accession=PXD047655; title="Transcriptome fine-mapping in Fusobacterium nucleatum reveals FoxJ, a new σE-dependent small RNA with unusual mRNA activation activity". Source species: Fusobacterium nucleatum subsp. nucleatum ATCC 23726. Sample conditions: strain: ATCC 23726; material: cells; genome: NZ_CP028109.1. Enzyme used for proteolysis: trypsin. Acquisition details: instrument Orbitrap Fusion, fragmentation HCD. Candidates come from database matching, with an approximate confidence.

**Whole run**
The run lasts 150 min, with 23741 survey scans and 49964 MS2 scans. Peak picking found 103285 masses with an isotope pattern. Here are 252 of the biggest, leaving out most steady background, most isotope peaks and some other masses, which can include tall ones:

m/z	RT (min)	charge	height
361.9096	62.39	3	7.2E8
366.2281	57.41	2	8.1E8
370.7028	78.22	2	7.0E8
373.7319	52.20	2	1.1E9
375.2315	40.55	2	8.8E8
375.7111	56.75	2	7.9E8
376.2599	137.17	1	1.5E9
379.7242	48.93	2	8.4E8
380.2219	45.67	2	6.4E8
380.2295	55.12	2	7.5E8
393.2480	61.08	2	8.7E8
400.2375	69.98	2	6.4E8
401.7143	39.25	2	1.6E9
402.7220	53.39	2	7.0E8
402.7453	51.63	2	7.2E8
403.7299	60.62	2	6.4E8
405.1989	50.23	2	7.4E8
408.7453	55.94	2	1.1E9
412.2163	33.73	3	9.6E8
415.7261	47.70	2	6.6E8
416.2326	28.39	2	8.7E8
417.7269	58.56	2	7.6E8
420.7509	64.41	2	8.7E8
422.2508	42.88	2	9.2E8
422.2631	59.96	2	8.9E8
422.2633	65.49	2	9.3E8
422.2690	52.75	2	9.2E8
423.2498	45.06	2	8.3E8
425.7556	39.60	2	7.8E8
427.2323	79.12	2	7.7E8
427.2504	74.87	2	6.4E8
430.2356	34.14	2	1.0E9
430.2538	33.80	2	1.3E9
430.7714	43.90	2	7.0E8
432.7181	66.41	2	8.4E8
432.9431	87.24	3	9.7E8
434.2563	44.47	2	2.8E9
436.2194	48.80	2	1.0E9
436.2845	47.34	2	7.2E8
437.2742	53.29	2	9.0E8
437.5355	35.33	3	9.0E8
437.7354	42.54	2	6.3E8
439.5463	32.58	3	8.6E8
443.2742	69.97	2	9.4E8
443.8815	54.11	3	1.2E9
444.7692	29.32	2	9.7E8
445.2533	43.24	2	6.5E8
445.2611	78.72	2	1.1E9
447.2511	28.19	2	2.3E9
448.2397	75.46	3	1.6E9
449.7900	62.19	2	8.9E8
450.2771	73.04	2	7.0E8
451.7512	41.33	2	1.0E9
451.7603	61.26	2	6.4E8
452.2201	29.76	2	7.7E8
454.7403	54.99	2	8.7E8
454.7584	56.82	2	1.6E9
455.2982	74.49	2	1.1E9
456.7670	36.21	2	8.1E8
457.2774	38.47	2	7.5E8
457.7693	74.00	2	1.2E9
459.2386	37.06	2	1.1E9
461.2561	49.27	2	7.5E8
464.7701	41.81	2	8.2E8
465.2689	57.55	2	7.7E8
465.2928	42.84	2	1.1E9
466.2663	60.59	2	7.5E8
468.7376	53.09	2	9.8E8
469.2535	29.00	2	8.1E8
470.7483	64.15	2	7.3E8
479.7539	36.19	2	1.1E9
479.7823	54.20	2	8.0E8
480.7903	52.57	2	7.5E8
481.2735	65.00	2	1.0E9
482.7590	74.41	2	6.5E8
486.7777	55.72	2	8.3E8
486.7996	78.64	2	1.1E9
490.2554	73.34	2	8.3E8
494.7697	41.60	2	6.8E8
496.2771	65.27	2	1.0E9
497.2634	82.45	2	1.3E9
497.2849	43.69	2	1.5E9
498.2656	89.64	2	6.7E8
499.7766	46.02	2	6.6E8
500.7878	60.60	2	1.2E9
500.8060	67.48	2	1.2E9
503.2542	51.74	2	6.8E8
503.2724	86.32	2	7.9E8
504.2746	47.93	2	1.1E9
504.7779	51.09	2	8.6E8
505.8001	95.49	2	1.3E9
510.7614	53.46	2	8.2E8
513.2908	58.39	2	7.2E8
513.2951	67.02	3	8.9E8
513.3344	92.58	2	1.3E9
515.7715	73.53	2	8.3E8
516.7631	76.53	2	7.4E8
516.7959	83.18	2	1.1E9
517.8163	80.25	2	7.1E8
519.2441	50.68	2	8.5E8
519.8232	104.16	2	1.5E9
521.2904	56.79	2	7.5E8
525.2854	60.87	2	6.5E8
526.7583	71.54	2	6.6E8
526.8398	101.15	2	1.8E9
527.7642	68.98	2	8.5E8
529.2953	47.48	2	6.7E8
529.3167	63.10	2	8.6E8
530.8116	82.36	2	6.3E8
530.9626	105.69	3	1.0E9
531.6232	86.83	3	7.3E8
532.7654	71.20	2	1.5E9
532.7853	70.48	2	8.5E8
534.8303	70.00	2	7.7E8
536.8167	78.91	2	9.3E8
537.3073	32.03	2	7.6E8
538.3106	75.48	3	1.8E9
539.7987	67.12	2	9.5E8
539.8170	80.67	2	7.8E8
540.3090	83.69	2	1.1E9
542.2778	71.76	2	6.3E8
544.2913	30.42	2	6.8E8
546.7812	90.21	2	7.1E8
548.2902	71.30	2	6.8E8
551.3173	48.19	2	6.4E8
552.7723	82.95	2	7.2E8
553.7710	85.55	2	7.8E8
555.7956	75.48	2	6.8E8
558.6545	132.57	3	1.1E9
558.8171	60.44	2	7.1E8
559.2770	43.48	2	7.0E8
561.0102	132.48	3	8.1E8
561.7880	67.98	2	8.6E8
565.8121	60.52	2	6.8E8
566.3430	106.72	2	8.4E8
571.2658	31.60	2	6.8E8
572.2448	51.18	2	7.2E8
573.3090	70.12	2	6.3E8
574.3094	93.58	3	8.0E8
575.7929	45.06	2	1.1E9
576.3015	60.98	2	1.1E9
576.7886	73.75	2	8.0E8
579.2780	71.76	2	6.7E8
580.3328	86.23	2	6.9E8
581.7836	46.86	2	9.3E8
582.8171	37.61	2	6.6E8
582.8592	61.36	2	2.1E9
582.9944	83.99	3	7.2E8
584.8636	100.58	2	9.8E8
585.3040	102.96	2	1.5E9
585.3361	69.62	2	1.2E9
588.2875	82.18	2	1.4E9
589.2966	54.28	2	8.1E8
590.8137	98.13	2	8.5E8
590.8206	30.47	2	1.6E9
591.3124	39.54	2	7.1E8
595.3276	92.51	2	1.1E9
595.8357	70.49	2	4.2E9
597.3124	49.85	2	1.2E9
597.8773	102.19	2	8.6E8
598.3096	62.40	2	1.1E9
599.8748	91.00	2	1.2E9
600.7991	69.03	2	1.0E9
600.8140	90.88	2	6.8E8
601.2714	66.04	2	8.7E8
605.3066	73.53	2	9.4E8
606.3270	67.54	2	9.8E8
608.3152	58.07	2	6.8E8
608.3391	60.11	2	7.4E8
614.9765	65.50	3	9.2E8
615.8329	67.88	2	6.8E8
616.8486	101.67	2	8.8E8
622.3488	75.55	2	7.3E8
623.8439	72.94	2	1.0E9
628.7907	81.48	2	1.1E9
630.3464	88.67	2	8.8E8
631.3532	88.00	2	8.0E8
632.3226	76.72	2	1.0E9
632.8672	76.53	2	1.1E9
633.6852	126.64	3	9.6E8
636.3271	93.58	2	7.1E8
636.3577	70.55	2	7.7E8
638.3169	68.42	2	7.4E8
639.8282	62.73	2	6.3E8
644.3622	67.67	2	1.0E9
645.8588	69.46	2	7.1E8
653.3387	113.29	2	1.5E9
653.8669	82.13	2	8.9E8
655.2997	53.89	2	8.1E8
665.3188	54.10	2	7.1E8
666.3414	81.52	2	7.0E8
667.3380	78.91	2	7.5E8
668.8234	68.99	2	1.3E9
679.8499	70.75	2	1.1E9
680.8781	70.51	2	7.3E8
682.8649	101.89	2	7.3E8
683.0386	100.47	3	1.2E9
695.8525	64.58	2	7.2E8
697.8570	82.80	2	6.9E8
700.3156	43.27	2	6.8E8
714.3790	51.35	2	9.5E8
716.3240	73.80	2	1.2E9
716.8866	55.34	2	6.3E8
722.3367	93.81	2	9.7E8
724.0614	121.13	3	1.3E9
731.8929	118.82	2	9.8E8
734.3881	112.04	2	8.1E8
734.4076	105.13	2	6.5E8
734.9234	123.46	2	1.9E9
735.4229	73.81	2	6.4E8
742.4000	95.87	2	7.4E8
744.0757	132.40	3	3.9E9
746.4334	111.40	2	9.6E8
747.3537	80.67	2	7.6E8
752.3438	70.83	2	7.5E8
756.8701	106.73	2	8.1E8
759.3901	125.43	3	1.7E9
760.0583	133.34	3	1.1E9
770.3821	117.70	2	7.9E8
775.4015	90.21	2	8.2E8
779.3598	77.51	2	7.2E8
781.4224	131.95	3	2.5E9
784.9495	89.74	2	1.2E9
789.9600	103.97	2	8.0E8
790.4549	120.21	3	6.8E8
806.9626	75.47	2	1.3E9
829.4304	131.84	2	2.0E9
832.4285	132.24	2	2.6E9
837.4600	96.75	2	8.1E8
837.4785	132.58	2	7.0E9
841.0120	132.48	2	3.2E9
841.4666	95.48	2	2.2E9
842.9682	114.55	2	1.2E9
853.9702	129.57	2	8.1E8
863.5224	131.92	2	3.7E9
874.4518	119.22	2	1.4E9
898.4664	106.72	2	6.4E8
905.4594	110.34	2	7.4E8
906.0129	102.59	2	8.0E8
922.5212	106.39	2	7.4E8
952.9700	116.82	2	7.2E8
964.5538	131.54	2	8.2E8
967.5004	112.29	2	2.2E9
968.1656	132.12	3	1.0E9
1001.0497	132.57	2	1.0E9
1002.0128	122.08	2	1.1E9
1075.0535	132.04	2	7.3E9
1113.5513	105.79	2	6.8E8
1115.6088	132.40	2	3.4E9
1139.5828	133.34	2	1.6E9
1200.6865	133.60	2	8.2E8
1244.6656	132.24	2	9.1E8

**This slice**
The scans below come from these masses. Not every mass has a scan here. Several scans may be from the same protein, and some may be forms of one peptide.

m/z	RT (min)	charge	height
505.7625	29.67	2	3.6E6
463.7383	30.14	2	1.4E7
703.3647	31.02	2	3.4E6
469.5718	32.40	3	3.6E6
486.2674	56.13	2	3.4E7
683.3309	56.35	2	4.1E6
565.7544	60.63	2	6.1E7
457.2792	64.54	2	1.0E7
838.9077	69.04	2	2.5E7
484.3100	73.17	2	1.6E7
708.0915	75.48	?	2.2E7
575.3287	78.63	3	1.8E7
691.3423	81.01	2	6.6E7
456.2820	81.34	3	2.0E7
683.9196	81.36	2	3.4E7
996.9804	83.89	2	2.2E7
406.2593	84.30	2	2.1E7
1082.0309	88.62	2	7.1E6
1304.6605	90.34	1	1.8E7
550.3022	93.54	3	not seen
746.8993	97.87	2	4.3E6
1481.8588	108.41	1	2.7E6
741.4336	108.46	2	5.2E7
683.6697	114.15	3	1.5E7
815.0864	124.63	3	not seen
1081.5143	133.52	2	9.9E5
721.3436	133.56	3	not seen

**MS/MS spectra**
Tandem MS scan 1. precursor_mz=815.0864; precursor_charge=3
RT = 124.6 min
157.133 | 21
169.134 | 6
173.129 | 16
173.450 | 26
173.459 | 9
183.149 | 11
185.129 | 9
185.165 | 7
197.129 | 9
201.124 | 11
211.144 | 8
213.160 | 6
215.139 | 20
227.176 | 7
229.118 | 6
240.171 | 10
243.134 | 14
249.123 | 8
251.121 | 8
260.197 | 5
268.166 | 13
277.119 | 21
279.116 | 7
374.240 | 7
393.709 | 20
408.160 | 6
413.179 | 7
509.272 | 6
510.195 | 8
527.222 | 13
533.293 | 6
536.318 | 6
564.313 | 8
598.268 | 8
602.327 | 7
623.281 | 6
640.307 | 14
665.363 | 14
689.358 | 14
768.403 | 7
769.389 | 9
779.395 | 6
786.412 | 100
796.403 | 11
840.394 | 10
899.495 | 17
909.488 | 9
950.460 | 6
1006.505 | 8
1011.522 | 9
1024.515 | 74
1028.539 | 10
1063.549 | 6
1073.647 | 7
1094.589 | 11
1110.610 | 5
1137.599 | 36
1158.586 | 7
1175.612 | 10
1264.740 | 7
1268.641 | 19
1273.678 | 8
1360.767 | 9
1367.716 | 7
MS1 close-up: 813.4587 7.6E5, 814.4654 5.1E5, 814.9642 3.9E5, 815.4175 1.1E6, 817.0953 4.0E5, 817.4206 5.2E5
Fragment matches: y2+ at 260.197, y3+ at 374.240, y5+ at 602.327, y6+ at 689.358, y7+ at 786.412, y7++ at 393.709, y8+ at 899.495, y9+ at 1028.539, y10+ at 1175.612, b2+ at 185.129, b5+ at 564.313, b6+ at 665.363, b7+ at 796.403, b8+ at 909.488, b9+ at 1024.515, b10+ at 1137.599, b11+ at 1268.641, y7-H2O+ at 768.403, y7-NH3+ at 769.389, y10-NH3+ at 1158.586, b9-H2O+ at 1006.505, a2+ at 157.133, a5+ at 536.318, internal LP-CO at 183.149, internal LD-CO at 201.124, internal LP at 211.144, internal IE-CO at 215.139, internal II at 227.176, internal LD at 229.118, internal IE at 243.134, internal FE-CO at 249.123, internal MF-CO at 251.121, internal FE at 277.119, internal MF at 279.116, internal MFE at 408.160, internal PSNN at 413.179, internal PSNNN at 527.222, internal PSNNNI at 640.307
First choice: AIIEHTMLDIMFELPSNNNIK
Est. probability: 99%
Protein: ATP-dependent Clp protease ATP-binding subunit ClpX (clpX, Q8RHJ9)

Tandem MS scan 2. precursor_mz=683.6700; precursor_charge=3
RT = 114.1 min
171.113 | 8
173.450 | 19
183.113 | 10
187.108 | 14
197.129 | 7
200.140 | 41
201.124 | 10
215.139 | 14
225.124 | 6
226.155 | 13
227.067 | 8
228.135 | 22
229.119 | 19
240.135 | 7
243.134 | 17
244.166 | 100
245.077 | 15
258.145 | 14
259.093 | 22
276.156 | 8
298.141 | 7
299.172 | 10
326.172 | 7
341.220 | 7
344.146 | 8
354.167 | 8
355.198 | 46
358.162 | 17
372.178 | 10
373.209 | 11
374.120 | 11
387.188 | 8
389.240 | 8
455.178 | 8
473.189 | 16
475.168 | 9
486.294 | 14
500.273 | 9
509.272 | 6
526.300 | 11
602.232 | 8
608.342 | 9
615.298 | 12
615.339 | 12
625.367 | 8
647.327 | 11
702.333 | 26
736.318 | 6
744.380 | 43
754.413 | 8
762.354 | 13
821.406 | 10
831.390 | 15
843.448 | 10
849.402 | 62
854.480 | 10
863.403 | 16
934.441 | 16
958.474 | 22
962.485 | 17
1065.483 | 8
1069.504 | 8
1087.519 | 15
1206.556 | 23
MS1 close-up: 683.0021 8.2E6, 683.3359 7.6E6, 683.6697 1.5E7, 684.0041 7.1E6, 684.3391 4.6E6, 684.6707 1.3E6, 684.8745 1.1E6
Fragment matches: y2+ at 244.166, y3+ at 373.209, y3++ at 187.108, y4+ at 486.294, y5+ at 615.339, y6+ at 744.380, y7+ at 843.448, y8+ at 958.474, y9+ at 1087.519, b2+ at 258.145, b3+ at 387.188, b4+ at 500.273, b5+ at 615.298, b6+ at 702.333, b7+ at 849.402, b8+ at 962.485, b10+ at 1206.556, y2-H2O+ at 226.155, y3-H2O+ at 355.198, y9-H2O+ at 1069.504, b2-H2O+ at 240.135, b7-H2O+ at 831.390, a7+ at 821.406, internal ID-CO at 201.124, internal EI-CO at 215.139, internal EI-H2O at 225.124, internal ED-H2O at 227.067, internal ID at 229.119, internal EI at 243.134, internal ED at 245.077, internal EE at 259.093, internal EDV at 344.146, internal EEI-H2O at 354.167, internal EID at 358.162, internal EEI at 372.178, internal EDVE at 473.189
First choice: KEEIDSFLEDVEEIEPK
Est. probability: 99%
Protein: Cell division protein FtsA (ftsA, D5RBA7)

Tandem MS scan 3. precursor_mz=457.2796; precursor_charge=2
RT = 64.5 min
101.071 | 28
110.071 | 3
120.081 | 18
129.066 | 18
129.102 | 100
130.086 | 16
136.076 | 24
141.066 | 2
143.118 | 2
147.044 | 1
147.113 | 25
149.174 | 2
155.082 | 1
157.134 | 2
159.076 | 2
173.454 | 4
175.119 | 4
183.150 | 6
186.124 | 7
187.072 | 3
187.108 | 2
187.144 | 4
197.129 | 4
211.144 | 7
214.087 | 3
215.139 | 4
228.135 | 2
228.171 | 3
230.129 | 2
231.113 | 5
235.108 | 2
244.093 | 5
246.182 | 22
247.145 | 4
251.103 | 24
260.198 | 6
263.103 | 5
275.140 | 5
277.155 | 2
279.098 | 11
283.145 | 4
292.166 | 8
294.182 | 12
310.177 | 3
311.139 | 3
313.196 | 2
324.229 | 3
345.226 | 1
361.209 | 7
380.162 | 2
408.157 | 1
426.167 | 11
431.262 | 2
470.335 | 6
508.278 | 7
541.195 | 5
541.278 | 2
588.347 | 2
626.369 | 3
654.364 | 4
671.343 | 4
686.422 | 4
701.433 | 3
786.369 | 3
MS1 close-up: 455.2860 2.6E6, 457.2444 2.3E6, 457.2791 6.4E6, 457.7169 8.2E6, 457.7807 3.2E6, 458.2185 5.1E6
Fragment matches: y1+ at 147.113, y2+ at 260.198, y4+ at 470.335, b6+ at 654.364, y1-H2O+ at 129.102, y1-NH3+ at 130.086, a6+ at 626.369
First choice: KMSPIPLK
Est. probability: 35%
Protein: a variant or close relative of Cell division protein FtsA (ftsA, D5RBA7), if the peptide is right
Probable second peptide in the scan: GADYFDVK, 2+, precursor 457.72. Ions: b2+ at 129.066, b3+ at 244.093, y2+ at 246.182, y3+ at 361.209, y4+ at 508.278, y5+ at 671.343, y6+ at 786.369

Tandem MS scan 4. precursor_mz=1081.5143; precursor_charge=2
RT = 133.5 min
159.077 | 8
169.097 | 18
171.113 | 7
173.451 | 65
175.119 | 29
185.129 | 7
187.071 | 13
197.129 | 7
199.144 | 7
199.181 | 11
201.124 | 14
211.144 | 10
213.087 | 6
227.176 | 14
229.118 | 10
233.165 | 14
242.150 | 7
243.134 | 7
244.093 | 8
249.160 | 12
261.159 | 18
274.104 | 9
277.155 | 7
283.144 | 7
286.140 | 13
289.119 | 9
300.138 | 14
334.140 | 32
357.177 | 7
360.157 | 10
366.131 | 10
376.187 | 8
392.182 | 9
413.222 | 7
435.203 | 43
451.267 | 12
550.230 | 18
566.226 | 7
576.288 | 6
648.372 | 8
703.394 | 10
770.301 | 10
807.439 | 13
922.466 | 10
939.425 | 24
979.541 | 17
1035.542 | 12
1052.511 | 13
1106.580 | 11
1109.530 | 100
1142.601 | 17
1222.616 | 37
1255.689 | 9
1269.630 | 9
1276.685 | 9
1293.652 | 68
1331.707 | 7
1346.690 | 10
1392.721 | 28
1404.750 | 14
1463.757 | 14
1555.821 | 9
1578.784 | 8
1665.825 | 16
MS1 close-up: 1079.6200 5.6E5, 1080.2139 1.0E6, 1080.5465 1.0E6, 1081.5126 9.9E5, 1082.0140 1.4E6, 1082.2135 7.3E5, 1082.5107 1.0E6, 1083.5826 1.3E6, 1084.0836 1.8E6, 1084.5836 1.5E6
Fragment matches: y1+ at 175.119, y3+ at 435.203, y4+ at 550.230, y7+ at 939.425, y8+ at 1052.511, y9+ at 1109.530, y10+ at 1222.616, y11+ at 1293.652, y12+ at 1392.721, y13+ at 1463.757, y14+ at 1578.784, y15+ at 1665.825, b2+ at 187.071, b3+ at 334.140, b7+ at 770.301, b5-H2O+ at 566.226, a2+ at 159.077, internal AV at 171.113, internal AI at 185.129, internal IF-CO at 233.165, internal AVA at 242.150, internal LE at 243.134, internal IF at 261.159, internal SDA at 274.104, internal DAV at 286.140, internal DAVA at 357.177, internal YSD at 366.131
First choice: DAFYSDAVAIGIFLEDMER
Est. probability: 99%
Protein: Cell division protein FtsA (ftsA, D5RBA7)

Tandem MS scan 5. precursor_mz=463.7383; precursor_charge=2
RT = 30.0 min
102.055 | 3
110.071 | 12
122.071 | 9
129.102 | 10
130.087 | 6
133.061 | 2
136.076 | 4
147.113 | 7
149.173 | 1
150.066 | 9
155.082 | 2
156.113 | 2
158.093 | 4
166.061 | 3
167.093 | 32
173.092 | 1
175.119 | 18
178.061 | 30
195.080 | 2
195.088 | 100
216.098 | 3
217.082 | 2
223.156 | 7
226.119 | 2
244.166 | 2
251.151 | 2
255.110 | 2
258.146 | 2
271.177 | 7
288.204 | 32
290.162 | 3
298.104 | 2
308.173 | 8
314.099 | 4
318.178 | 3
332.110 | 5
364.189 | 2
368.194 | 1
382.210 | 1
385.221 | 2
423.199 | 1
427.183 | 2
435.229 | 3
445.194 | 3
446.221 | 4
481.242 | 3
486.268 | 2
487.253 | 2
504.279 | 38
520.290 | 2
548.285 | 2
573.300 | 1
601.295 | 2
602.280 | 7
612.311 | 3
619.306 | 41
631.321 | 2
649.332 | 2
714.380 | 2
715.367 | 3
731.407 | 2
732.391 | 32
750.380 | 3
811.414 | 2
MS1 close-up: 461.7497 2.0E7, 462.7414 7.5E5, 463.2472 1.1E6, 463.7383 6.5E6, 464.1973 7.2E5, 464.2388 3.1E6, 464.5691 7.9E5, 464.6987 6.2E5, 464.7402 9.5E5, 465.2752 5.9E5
Fragment matches: y1+ at 175.119, y6+ at 612.311, b2+ at 216.098, y1-NH3+ at 158.093, imm E at 102.055
First choice: SQVPPEGGR
Est. probability: 45%
Protein: ATP-dependent Clp protease ATP-binding subunit ClpX (clpX, Q8RHJ9), if the peptide is right

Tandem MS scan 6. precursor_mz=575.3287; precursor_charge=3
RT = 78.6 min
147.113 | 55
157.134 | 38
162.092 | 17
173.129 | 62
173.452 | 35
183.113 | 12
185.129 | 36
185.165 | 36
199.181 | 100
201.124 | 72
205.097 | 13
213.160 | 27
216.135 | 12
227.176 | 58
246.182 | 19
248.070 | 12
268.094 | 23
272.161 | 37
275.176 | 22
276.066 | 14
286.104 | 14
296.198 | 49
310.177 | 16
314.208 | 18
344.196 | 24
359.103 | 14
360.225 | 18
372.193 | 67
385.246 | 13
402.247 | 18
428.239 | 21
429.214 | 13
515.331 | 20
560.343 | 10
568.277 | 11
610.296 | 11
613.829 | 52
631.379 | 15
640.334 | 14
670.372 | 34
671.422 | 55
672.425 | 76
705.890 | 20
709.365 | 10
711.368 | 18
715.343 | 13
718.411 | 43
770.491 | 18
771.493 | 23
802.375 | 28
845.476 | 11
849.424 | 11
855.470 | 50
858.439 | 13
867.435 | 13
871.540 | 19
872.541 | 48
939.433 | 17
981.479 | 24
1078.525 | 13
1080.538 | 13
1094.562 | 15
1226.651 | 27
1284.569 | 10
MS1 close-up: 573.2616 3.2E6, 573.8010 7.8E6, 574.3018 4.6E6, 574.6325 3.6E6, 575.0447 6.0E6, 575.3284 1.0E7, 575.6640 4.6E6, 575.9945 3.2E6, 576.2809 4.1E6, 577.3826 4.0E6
Fragment matches: y1+ at 147.113, y2+ at 246.182, y3+ at 360.225, y5+ at 560.343, y6+ at 631.379, y7+ at 718.411, y8+ at 855.470, y8++ at 428.239, y13+ at 1226.651, y13++ at 613.829, y14++ at 670.372, y15++ at 705.890, b2+ at 201.124, b3+ at 314.208, b4+ at 385.246, y5-NH3++ at 272.161, b2-H2O+ at 183.113, b3-H2O+ at 296.198, a2+ at 173.129
First choice: LSLALGGSGIHSATVNVK
Est. probability: 99%
Protein: Cell division protein FtsA (ftsA, D5RBA7)
Probable second peptide in the scan: ILVLADSAHSFGSNYK, 3+, precursor 574.63. Ions: b2+ at 227.176, y2+ at 310.177, y5+ at 568.277, y6+ at 715.343, y7+ at 802.375, y8+ at 939.433

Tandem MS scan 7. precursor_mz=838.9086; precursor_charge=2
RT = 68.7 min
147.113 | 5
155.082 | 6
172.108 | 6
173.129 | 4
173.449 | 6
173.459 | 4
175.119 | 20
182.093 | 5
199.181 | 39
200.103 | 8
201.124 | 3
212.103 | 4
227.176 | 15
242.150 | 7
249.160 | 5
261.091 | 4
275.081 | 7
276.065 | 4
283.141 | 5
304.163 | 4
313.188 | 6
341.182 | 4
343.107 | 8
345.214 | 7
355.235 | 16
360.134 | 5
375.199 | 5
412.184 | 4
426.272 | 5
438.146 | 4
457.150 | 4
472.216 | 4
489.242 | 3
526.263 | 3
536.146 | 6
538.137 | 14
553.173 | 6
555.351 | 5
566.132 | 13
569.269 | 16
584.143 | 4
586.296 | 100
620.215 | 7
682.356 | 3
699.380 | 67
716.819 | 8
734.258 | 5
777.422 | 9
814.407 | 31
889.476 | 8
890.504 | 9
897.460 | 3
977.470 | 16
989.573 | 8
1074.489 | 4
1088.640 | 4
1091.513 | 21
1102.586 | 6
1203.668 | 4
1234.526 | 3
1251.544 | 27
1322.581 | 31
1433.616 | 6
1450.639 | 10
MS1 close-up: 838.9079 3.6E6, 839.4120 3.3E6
Fragment matches: y1+ at 175.119, y2+ at 304.163, y3+ at 375.199, y4+ at 489.242, y6+ at 699.380, y7+ at 814.407, y8+ at 977.470, y10+ at 1251.544, y11+ at 1322.581, y12+ at 1450.639, b2+ at 227.176, b3+ at 355.235, b4+ at 426.272, b9+ at 1091.513, y4-NH3+ at 472.216, y6-NH3+ at 682.356, y10-NH3+ at 1234.526, y12-NH3+ at 1433.616, y12-H2O++ at 716.819, b9-NH3+ at 1074.489, a2+ at 199.181, internal QA-CO at 172.108, internal QA at 200.103, internal PN at 212.103, internal IQ at 242.150, internal C(+57.02)N at 275.081, internal PNA at 283.141, internal IQA at 313.188, internal QAC(+57.02) at 360.134, internal PNAE at 412.184, internal C(+57.02)NY at 438.146, internal C(+57.02)NYD at 553.173
First choice: LIQAC(+57.02)NYDIPNAER
Est. probability: 99%
Protein: ATP-dependent Clp protease ATP-binding subunit ClpX (clpX, Q8RHJ9)

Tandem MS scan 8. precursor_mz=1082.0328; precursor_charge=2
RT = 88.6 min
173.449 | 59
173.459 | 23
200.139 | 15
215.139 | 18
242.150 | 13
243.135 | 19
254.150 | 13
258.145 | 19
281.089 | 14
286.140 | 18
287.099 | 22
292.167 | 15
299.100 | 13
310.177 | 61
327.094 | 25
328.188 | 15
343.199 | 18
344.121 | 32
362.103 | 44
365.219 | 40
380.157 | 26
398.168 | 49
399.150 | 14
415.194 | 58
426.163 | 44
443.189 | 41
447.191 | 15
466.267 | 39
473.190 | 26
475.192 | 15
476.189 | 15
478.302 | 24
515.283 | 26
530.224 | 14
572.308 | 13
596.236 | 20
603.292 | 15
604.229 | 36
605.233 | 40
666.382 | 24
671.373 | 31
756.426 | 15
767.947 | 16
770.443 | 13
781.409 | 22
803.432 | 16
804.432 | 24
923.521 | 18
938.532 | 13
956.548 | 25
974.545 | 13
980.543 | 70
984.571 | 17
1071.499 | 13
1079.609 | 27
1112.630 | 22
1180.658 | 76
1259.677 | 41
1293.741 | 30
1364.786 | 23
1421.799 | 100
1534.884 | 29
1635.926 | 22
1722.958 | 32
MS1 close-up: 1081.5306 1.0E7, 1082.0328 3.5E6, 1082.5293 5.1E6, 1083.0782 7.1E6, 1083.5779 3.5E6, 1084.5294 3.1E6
Fragment matches: none
First choice: not identified

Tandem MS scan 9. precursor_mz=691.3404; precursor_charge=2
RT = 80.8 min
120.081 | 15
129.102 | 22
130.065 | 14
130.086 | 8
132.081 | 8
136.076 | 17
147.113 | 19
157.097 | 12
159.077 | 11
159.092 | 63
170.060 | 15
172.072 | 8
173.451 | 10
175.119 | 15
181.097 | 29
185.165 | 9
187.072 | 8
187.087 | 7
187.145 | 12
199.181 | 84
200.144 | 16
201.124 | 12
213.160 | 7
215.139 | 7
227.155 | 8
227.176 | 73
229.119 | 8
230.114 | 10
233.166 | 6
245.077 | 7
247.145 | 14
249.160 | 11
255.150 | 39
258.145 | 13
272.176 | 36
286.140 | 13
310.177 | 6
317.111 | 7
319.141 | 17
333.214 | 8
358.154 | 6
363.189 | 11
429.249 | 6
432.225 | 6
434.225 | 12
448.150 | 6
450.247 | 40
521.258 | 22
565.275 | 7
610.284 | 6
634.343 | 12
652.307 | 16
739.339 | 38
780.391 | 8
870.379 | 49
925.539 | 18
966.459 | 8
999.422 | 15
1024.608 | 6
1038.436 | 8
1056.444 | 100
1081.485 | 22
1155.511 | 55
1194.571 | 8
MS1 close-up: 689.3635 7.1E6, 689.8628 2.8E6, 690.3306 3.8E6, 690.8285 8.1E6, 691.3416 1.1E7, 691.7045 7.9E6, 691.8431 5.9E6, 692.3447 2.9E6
Fragment matches: y1+ at 175.119, y3+ at 450.247, y4+ at 565.275, y5+ at 652.307, y6+ at 739.339, y7+ at 870.379, y8+ at 999.422, y9+ at 1056.444, y10+ at 1155.511, b2+ at 227.176, y9-H2O+ at 1038.436, a2+ at 199.181, internal VG-CO at 129.102, internal VG at 157.097, internal GE-CO at 159.077, internal LV-CO at 185.165, internal GE at 187.072, internal LV at 213.160, internal VGE at 286.140, imm F at 120.081
First choice: LLVGEMSSDFQR
Est. probability: 99%
Protein: Cell division protein FtsA (ftsA, D5RBA7)
Probable second peptide in the scan: WLDSNMLSASEK, 2+, precursor 690.83. Ions: y1+ at 147.113, y3+ at 363.189, y4+ at 434.225, y5+ at 521.258, y6+ at 634.343, y9+ at 966.459, y10+ at 1081.485, y11+ at 1194.571

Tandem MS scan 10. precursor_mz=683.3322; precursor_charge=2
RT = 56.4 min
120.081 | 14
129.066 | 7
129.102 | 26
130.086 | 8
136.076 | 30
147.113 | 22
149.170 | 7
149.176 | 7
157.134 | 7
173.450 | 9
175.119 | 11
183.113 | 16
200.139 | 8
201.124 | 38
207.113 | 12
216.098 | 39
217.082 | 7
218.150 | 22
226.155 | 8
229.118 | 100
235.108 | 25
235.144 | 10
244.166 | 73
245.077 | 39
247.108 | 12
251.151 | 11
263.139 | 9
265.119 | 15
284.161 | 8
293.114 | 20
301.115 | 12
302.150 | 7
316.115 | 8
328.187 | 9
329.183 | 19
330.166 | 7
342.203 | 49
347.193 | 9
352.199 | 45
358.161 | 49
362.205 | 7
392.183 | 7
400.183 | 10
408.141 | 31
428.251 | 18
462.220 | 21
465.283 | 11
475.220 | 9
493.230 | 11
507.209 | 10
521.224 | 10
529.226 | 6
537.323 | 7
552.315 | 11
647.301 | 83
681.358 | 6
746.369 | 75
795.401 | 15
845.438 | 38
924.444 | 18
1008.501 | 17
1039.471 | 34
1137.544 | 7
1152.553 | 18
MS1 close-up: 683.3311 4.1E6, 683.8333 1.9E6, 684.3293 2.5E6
Fragment matches: y1+ at 147.113, y2+ at 218.150, y3+ at 347.193, y4+ at 462.220, y6+ at 647.301, y7+ at 746.369, y8+ at 845.438, y9+ at 1008.501, y10+ at 1137.544, b2+ at 229.118, b3+ at 358.161, b4+ at 521.224, y1-H2O+ at 129.102, y1-NH3+ at 130.086, y2-H2O+ at 200.139, y3-H2O+ at 329.183, a2+ at 201.124, a3+ at 330.166, a4+ at 493.230, internal DE-CO at 217.082, internal YV-CO at 235.144, internal DE at 245.077, internal YV at 263.139, internal EY-CO at 265.119, internal EY at 293.114, internal GQD at 301.115, internal DEA at 316.115, internal YVV at 362.205, internal EYV at 392.183, internal VGQD at 400.183, internal DEY at 408.141, internal DEYV at 507.209, imm Y at 136.076
First choice: LDEYVVGQDEAK
Est. probability: 99%
Protein: ATP-dependent Clp protease ATP-binding subunit ClpX (clpX, Q8RHJ9)
Probable second peptide in the scan: TNIDENETYIR, 2+, precursor 684.33. Ions: y1+ at 175.119, b2+ at 216.098, y4+ at 552.315, y5+ at 681.358, y6+ at 795.401, y7+ at 924.444, y8+ at 1039.471, y9+ at 1152.553

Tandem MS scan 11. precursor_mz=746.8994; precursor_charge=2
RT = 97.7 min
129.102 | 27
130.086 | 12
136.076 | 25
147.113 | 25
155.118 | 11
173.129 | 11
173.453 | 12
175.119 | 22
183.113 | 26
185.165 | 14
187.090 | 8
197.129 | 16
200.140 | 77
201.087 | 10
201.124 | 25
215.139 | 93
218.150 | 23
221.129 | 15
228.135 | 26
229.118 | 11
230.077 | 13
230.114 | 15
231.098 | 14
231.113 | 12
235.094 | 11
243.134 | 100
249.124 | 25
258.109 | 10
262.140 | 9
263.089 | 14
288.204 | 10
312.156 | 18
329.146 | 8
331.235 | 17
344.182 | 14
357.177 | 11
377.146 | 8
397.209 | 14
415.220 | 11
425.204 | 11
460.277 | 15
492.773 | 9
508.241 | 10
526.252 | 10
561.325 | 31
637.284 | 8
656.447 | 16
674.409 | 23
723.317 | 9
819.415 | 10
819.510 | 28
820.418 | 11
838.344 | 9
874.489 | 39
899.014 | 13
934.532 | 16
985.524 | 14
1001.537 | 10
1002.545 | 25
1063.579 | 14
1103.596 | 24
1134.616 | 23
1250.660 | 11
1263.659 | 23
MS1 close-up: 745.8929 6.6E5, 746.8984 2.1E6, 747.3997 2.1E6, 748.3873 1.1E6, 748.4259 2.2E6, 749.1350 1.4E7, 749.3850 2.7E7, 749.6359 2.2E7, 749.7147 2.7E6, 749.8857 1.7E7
Fragment matches: y1+ at 147.113, y2+ at 218.150, y3+ at 331.235, y4+ at 460.277, y5+ at 561.325, y6+ at 674.409, y8+ at 874.489, y9+ at 1002.545, y10+ at 1103.596, y11+ at 1250.660, b2+ at 243.134, y1-H2O+ at 129.102, y1-NH3+ at 130.086, y2-H2O+ at 200.140, y2-NH3+ at 201.124, y9-NH3+ at 985.524, y9-H2O++ at 492.773, a2+ at 215.139, internal QEA at 329.146, internal LTE at 344.182, internal EALT at 415.220
First choice: LEFTQEALTEIAK
Est. probability: 99%
Protein: ATP-dependent Clp protease ATP-binding subunit ClpX (clpX, Q8RHJ9)

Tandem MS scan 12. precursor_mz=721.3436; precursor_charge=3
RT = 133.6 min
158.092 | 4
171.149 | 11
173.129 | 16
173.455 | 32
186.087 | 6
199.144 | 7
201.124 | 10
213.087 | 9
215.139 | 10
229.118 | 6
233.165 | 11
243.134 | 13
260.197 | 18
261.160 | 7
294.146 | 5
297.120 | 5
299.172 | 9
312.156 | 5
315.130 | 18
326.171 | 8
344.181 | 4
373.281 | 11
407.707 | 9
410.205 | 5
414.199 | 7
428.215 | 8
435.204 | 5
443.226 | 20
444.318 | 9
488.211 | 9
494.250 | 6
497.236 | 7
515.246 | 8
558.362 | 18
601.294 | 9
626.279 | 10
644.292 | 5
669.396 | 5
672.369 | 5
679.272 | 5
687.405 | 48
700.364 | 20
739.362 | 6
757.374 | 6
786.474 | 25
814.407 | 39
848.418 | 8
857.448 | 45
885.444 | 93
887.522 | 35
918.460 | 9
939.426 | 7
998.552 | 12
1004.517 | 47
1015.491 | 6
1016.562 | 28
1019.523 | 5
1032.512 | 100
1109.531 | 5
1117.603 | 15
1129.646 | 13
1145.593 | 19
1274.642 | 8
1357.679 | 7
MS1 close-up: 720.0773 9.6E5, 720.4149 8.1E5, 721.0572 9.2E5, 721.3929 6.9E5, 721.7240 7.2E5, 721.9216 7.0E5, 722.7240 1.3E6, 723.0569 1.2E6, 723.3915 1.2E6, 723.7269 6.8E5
Same neutral mass as scan 4, at another charge and at about the same time. The peaks in common include that scan's y3+, y7+ and y9+.
Fragment matches: y3+ at 435.204, y5+ at 679.272, y7+ at 939.426, y9+ at 1109.531, y1-NH3+ at 158.092, y18-NH3++ at 1015.491
First choice: DAFYSDAVAIGIFLEDMER
Est. probability: 60%
Protein: Cell division protein FtsA (ftsA, D5RBA7), if the peptide is right

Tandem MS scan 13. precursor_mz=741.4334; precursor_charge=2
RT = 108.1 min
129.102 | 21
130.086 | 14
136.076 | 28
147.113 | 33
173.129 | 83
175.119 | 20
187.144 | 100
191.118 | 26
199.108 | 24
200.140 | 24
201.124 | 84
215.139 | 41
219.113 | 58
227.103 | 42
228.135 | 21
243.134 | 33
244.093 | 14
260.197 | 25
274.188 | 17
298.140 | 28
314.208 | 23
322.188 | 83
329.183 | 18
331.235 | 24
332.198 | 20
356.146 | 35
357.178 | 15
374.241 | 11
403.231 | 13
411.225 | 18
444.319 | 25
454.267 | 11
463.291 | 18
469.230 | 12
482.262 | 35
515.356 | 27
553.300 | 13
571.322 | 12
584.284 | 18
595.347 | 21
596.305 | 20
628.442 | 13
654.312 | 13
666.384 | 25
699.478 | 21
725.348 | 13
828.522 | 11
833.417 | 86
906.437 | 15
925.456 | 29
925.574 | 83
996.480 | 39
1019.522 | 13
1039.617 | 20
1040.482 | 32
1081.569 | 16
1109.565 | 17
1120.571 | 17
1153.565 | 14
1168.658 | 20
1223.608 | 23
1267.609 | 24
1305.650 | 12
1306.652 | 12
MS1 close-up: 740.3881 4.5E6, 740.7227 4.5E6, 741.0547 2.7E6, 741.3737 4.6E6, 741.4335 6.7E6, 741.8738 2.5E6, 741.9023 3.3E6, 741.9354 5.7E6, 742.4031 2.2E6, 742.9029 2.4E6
Fragment matches: y1+ at 147.113, y2+ at 260.197, y3+ at 331.235, y4+ at 444.319, y5+ at 515.356, y6+ at 628.442, y7+ at 699.478, y8+ at 828.522, y9+ at 925.574, y9++ at 463.291, y10+ at 1039.617, y11+ at 1168.658, b2+ at 201.124, b3+ at 314.208, y1-H2O+ at 129.102, y1-NH3+ at 130.086, a2+ at 173.129, internal PEA at 298.140, internal IEN at 357.178, internal PEAL at 411.225, internal PEALA at 482.262, internal PEALAI at 595.347
First choice: SLIENPEALAIALK
Est. probability: 99%
Protein: Cell division protein FtsA (ftsA, D5RBA7)
Probable second peptide in the scan: TINLDNNIFDFR, 2+, precursor 741.37. Ions: y1+ at 175.119, b2+ at 215.139, y2+ at 322.188, b3+ at 329.183, y4+ at 584.284, y7+ at 925.456, y8+ at 1040.482, y9+ at 1153.565, y10+ at 1267.609

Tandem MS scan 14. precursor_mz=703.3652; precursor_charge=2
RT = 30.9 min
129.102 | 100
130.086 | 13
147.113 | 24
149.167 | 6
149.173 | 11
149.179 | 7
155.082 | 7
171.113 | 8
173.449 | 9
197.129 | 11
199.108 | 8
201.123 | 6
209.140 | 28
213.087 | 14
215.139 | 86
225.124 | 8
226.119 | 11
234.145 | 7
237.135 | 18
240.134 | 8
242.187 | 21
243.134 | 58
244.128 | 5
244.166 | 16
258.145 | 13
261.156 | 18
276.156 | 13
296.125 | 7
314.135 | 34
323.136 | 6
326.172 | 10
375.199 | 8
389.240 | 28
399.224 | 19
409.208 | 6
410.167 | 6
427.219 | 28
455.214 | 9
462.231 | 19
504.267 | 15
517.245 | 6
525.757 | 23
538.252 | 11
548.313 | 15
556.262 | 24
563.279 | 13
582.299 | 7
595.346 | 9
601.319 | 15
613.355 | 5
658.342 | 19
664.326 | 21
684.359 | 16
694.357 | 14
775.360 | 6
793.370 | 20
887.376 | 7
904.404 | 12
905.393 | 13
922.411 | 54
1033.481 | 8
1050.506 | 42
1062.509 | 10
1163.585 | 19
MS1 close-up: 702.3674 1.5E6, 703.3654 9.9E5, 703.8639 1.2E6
Fragment matches: y1+ at 147.113, y2+ at 261.156, y3+ at 375.199, y4+ at 462.231, y5+ at 563.279, y6+ at 664.326, y7+ at 793.370, y8+ at 922.411, y9+ at 1050.506, y9++ at 525.757, y10+ at 1163.585, y10++ at 582.299, b2+ at 243.134, b5+ at 613.355, y1-H2O+ at 129.102, y1-NH3+ at 130.086, y2-NH3+ at 244.128, y7-H2O+ at 775.360, y8-H2O+ at 904.404, y8-NH3+ at 905.393, y9-NH3+ at 1033.481, y9-NH3++ at 517.245, b2-H2O+ at 225.124, b5-H2O+ at 595.346, a2+ at 215.139, precursor-H2O++ at 694.357, internal KE-H2O at 240.134, internal IK at 242.187, internal KE at 258.145
First choice: EIIKEETTSNNK
Est. probability: 99%
Protein: Cell division protein FtsA (ftsA, D5RBA7)

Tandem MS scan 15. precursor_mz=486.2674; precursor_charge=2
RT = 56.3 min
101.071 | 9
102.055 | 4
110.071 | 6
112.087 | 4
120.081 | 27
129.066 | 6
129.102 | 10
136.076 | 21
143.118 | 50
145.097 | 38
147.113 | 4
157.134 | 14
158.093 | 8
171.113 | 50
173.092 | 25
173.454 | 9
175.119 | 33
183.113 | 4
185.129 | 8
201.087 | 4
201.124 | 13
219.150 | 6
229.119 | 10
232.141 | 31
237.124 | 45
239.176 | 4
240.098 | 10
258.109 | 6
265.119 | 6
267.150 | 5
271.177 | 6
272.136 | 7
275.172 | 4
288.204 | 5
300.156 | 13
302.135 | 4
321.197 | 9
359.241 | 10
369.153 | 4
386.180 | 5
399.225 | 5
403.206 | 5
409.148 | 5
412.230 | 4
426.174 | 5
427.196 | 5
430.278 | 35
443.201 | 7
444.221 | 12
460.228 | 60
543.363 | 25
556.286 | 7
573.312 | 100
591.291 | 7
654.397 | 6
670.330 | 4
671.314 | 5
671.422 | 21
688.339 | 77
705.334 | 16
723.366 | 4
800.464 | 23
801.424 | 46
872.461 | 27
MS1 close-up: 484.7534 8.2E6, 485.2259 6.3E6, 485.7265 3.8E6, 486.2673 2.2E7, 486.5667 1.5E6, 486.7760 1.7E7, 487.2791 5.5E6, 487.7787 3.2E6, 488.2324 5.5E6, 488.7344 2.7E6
Fragment matches: y1+ at 175.119, y3+ at 403.206, y4+ at 460.228, y5+ at 573.312, y6+ at 688.339, y7+ at 801.424, y8+ at 872.461, b2+ at 171.113, b4+ at 399.225, y1-NH3+ at 158.093, y2-NH3+ at 272.136, y3-NH3+ at 386.180, y4-NH3+ at 443.201, y5-NH3+ at 556.286, y6-H2O+ at 670.330, y6-NH3+ at 671.314, a2+ at 143.118, internal AL-CO at 157.134, internal AL at 185.129, internal LD-CO at 201.124, internal LD at 229.119, internal ALD at 300.156, imm R-NH3 at 112.087
First choice: VALDIGNNR
Est. probability: 99%
Protein: Cell division protein FtsA (ftsA, D5RBA7)

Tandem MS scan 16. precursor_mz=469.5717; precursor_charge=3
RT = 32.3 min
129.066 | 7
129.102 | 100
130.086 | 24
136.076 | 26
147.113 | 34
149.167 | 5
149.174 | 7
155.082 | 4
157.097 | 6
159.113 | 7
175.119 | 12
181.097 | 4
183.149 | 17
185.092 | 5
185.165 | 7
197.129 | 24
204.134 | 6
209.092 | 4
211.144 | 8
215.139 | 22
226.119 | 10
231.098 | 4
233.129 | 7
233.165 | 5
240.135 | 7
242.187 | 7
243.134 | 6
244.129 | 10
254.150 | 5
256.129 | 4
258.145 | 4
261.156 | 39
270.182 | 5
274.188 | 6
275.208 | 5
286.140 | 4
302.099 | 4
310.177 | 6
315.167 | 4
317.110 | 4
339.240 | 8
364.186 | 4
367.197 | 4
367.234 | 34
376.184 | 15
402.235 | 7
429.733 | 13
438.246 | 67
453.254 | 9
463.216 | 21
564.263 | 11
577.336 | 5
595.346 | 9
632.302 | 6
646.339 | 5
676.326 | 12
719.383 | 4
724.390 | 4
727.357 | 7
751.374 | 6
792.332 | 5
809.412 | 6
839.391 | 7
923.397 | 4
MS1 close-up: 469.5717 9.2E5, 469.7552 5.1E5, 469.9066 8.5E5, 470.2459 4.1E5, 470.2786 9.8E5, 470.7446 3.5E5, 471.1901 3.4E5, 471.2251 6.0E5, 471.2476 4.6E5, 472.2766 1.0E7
Relative to scan 14, this peptide measures about 0.98 Da heavier. Shared peaks include that scan's b2+, y1+ and y2+. Shifted by that mass: scan 14's y3+ to 376.184, y4+ to 463.216, y5+ to 564.263, y8+ to 923.397.
Fragment matches: y1+ at 147.113, y2+ at 261.156, y3+ at 376.184, y4+ at 463.216, y5+ at 564.263, y8+ at 923.397, b2+ at 243.134, y1-H2O+ at 129.102, y1-NH3+ at 130.086, y2-NH3+ at 244.129, b5-H2O+ at 595.346, b6-H2O+ at 724.390, a2+ at 215.139, internal SN(+0.98)N at 317.110
First choice: EIIKEETTSN(+0.98)NK
Est. probability: 95%
Protein: Cell division protein FtsA (ftsA, D5RBA7)

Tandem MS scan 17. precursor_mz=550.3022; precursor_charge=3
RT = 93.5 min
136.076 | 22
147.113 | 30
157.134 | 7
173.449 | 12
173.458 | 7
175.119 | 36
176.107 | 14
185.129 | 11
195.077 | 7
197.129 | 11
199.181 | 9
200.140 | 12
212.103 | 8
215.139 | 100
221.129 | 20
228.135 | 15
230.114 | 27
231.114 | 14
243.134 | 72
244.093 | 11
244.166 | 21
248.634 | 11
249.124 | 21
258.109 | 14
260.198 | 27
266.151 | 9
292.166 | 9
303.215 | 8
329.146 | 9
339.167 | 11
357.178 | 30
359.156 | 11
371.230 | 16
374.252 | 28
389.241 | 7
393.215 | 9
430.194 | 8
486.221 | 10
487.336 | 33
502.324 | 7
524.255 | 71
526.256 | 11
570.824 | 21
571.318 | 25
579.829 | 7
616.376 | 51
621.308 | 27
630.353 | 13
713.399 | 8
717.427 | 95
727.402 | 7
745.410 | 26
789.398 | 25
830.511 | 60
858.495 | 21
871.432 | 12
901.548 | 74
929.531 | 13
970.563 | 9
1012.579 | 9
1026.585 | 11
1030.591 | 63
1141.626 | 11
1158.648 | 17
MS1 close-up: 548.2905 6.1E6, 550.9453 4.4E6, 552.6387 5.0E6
Relative to scan 11, the neutral mass is about 156.10 Da heavier. The peaks in common include scan 11's b2+. Shifted by that mass: scan 11's y1+ to 303.215 (y2+ here), y2+ to 374.252 (y3+ here), y3+ to 487.336 (y4+ here), y4+ to 616.376 (y5+ here), y5+ to 717.427 (y6+ here).
Fragment matches: y1+ at 175.119, y2+ at 303.215, y3+ at 374.252, y4+ at 487.336, y5+ at 616.376, y6+ at 717.427, y7+ at 830.511, y8+ at 901.548, y9+ at 1030.591, y10+ at 1158.648, y10++ at 579.829, y11++ at 630.353, b2+ at 243.134, y9-H2O+ at 1012.579, y10-NH3+ at 1141.626, y10-H2O++ at 570.824, y10-NH3++ at 571.318, a2+ at 215.139, internal AL-CO at 157.134, internal AL at 185.129, internal AK at 200.140, internal TQ-H2O at 212.103, internal FT-CO at 221.129, internal TQ at 230.114, internal FT-H2O at 231.114, internal FT at 249.124, internal QE at 258.109, internal QEA at 329.146, internal TQE at 359.156, internal TQEA at 430.194
First choice: LEFTQEALTEIAKR
Est. probability: 99%
Protein: ATP-dependent Clp protease ATP-binding subunit ClpX (clpX, Q8RHJ9)
Probable second peptide in the scan: KYTMPPALENLEIK, 3+, precursor 549.63. Ions: y1+ at 147.113, y2+ at 260.198, b2+ at 292.166, y3+ at 389.241, b3+ at 393.215, y4+ at 502.324, b4+ at 524.255, b5+ at 621.308, y6+ at 745.410, b7+ at 789.398, y7+ at 858.495, y8+ at 929.531, y9+ at 1026.585

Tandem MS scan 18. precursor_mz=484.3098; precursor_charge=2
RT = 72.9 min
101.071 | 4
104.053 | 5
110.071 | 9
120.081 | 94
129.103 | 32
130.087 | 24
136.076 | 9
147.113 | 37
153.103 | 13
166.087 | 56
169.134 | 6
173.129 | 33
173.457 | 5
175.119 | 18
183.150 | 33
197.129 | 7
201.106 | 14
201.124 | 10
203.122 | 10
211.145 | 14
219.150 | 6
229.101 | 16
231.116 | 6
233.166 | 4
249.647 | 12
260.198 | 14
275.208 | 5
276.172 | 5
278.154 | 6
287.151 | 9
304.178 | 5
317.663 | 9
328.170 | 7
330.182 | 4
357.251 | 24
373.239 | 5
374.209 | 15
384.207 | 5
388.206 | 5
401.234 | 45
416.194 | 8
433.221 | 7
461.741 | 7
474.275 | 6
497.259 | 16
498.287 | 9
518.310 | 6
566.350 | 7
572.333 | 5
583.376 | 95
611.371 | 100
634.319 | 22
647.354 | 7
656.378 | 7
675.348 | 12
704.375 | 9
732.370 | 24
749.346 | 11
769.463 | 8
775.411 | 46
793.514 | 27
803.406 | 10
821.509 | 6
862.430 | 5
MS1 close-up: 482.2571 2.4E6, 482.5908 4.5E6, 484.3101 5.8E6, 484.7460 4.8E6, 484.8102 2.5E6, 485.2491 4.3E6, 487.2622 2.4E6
Fragment matches: y1+ at 147.113, y2+ at 260.198, y3+ at 357.251, b3+ at 401.234, b4+ at 498.287, b4++ at 249.647, b5+ at 611.371, b7+ at 821.509, y1-H2O+ at 129.103, y1-NH3+ at 130.087, b3-NH3+ at 384.207, a3+ at 373.239, a5+ at 583.376, a7+ at 793.514, imm M at 104.053
First choice: RMLPIPLK
Est. probability: 99%
Protein: Cell division protein FtsA (ftsA, D5RBA7)

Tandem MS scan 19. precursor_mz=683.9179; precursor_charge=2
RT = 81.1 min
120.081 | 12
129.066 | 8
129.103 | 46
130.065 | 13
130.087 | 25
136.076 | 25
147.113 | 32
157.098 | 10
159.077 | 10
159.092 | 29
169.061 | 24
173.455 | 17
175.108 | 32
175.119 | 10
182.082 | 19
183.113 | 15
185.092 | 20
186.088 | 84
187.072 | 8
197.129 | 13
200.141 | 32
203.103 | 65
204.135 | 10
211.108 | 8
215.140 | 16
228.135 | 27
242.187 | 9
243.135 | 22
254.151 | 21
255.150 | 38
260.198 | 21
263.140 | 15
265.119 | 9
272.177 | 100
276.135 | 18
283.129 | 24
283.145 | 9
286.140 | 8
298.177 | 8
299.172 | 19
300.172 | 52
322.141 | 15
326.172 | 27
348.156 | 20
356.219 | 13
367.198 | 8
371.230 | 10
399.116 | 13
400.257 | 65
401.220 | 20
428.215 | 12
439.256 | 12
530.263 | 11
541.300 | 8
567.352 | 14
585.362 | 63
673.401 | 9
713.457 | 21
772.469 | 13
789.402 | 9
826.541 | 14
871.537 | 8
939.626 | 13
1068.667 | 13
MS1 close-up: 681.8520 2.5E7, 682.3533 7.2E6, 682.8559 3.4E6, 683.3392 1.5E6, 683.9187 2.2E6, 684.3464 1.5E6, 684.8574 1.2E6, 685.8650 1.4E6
Fragment matches: y1+ at 147.113, y2+ at 260.198, y5+ at 585.362, y6+ at 713.457, y7+ at 826.541, y8+ at 939.626, y9+ at 1068.667, b2+ at 186.088, b3+ at 299.172, b4+ at 428.215, b5+ at 541.300, y1-H2O+ at 129.103, y1-NH3+ at 130.087, y2-H2O+ at 242.187, y3-H2O+ at 371.230, y5-H2O+ at 567.352, b2-NH3+ at 169.061, internal PVE at 326.172, internal IEL at 356.219, internal PVEI at 439.256
First choice: GQIELLKPVEIK
Est. probability: 99%
Protein: a variant or close relative of ATP-dependent Clp protease ATP-binding subunit ClpX (clpX, Q8RHJ9)

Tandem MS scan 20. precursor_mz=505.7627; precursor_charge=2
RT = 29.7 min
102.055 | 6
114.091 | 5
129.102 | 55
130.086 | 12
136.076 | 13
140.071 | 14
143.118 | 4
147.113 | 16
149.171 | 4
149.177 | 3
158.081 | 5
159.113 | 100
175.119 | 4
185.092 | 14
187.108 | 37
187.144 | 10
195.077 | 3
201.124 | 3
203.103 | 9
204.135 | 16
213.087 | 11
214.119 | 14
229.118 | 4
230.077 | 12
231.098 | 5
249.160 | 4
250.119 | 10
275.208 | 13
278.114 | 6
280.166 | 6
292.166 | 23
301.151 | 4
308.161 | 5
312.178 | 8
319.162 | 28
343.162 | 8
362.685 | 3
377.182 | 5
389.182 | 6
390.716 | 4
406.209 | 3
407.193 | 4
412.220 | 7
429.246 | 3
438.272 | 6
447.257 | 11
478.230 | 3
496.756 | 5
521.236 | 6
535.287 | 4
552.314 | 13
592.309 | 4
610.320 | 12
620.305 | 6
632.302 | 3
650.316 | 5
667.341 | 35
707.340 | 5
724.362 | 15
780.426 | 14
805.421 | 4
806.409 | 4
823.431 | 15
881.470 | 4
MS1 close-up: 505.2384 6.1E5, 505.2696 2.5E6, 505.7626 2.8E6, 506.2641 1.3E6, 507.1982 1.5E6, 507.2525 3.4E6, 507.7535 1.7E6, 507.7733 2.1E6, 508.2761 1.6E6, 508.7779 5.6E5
Fragment matches: y1+ at 147.113, y2+ at 275.208, y3+ at 438.272, y4+ at 552.314, y5+ at 667.341, y6+ at 780.426, y6++ at 390.716, y7+ at 881.470, b2+ at 231.098, y1-H2O+ at 129.102, y1-NH3+ at 130.086, y4-NH3+ at 535.287, y5-NH3+ at 650.316, b2-H2O+ at 213.087, a1+ at 102.055, a2+ at 203.103, precursor-H2O++ at 496.756, internal IDN at 343.162, internal NYK at 406.209, internal DNYK at 521.236, imm Y at 136.076
First choice: ETIDNYKK
Est. probability: 99%
Protein: a variant or close relative of ATP-dependent Clp protease ATP-binding subunit ClpX (clpX, Q8RHJ9)
Probable second peptide in the scan: SVVNYKDGK, 2+, precursor 505.27. Ions: b2+ at 187.108, y2+ at 204.135, y3+ at 319.162, y4+ at 447.257, y5+ at 610.320, y6+ at 724.362, b7+ at 806.409, y7+ at 823.431

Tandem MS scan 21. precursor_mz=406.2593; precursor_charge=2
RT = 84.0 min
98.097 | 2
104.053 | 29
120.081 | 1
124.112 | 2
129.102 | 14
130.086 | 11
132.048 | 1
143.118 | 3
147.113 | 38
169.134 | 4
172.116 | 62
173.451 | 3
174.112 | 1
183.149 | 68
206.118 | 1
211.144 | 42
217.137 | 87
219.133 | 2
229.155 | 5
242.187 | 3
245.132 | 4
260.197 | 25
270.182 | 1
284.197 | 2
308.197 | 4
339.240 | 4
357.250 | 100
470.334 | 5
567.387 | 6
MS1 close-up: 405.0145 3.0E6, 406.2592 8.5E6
Relative to scan 18, the neutral mass is about 156.10 Da lighter. The peaks in common include that scan's y1+, y2+ and y3+. Moved by the same mass: that scan's b3+ to 245.132 (b2+ here).
Fragment matches: y1+ at 147.113, y2+ at 260.197, y3+ at 357.250, y4+ at 470.334, y5+ at 567.387, y5++ at 284.197, b2+ at 245.132, y1-H2O+ at 129.102, y1-NH3+ at 130.086, y2-H2O+ at 242.187, y3-H2O+ at 339.240, a2+ at 217.137, internal LP-CO at 183.149, internal LP at 211.144, internal PIP at 308.197, imm M at 104.053
First choice: MLPIPLK
Est. probability: 99%
Protein: Cell division protein FtsA (ftsA, D5RBA7)

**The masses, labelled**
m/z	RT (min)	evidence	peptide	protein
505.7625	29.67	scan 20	ETIDNYKK	a variant or close relative of clpX
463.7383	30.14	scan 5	SQVPPEGGR (only a guess)	clpX, if the peptide is right
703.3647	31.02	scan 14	EIIKEETTSNNK	ftsA
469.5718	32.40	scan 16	EIIKEETTSN(+0.98)NK	ftsA
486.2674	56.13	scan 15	VALDIGNNR	ftsA
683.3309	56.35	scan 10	LDEYVVGQDEAK	clpX
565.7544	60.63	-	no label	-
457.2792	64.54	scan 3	KMSPIPLK (only a guess)	a variant or close relative of ftsA, if the peptide is right
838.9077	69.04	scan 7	LIQAC(+57.02)NYDIPNAER	clpX
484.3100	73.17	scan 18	RMLPIPLK	ftsA
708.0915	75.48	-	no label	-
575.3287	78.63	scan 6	LSLALGGSGIHSATVNVK	ftsA
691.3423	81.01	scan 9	LLVGEMSSDFQR	ftsA
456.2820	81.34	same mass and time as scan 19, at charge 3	GQIELLKPVEIK	a variant or close relative of clpX
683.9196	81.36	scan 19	GQIELLKPVEIK	a variant or close relative of clpX
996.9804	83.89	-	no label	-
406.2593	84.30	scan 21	MLPIPLK	ftsA
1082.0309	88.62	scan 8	no label	-
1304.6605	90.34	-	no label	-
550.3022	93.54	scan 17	LEFTQEALTEIAKR	clpX
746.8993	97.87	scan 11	LEFTQEALTEIAK	clpX
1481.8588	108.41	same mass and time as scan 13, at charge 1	SLIENPEALAIALK	ftsA
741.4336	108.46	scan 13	SLIENPEALAIALK	ftsA
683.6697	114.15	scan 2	KEEIDSFLEDVEEIEPK	ftsA
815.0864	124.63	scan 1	AIIEHTMLDIMFELPSNNNIK	clpX
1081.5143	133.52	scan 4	DAFYSDAVAIGIFLEDMER	ftsA
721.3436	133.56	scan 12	DAFYSDAVAIGIFLEDMER (uncertain)	ftsA, if the peptide is right

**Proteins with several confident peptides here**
- Scans 1, 7, 10, 11, 17, 19 and 20: 7 peptides of ATP-dependent Clp protease ATP-binding subunit ClpX (clpX, Q8RHJ9) or of its close relatives. Scan 5 may belong here too.
- Scans 2, 4, 6, 9, 13, 14, 15, 16, 18 and 21: 9 peptides of Cell division protein FtsA (ftsA, D5RBA7). These scans cover residues 9-17, 20-31, 48-61, 77-94, 344-351, 355-373, 394-405 and 414-430 of its 447 residues. Scans 3 and 12 may belong here too.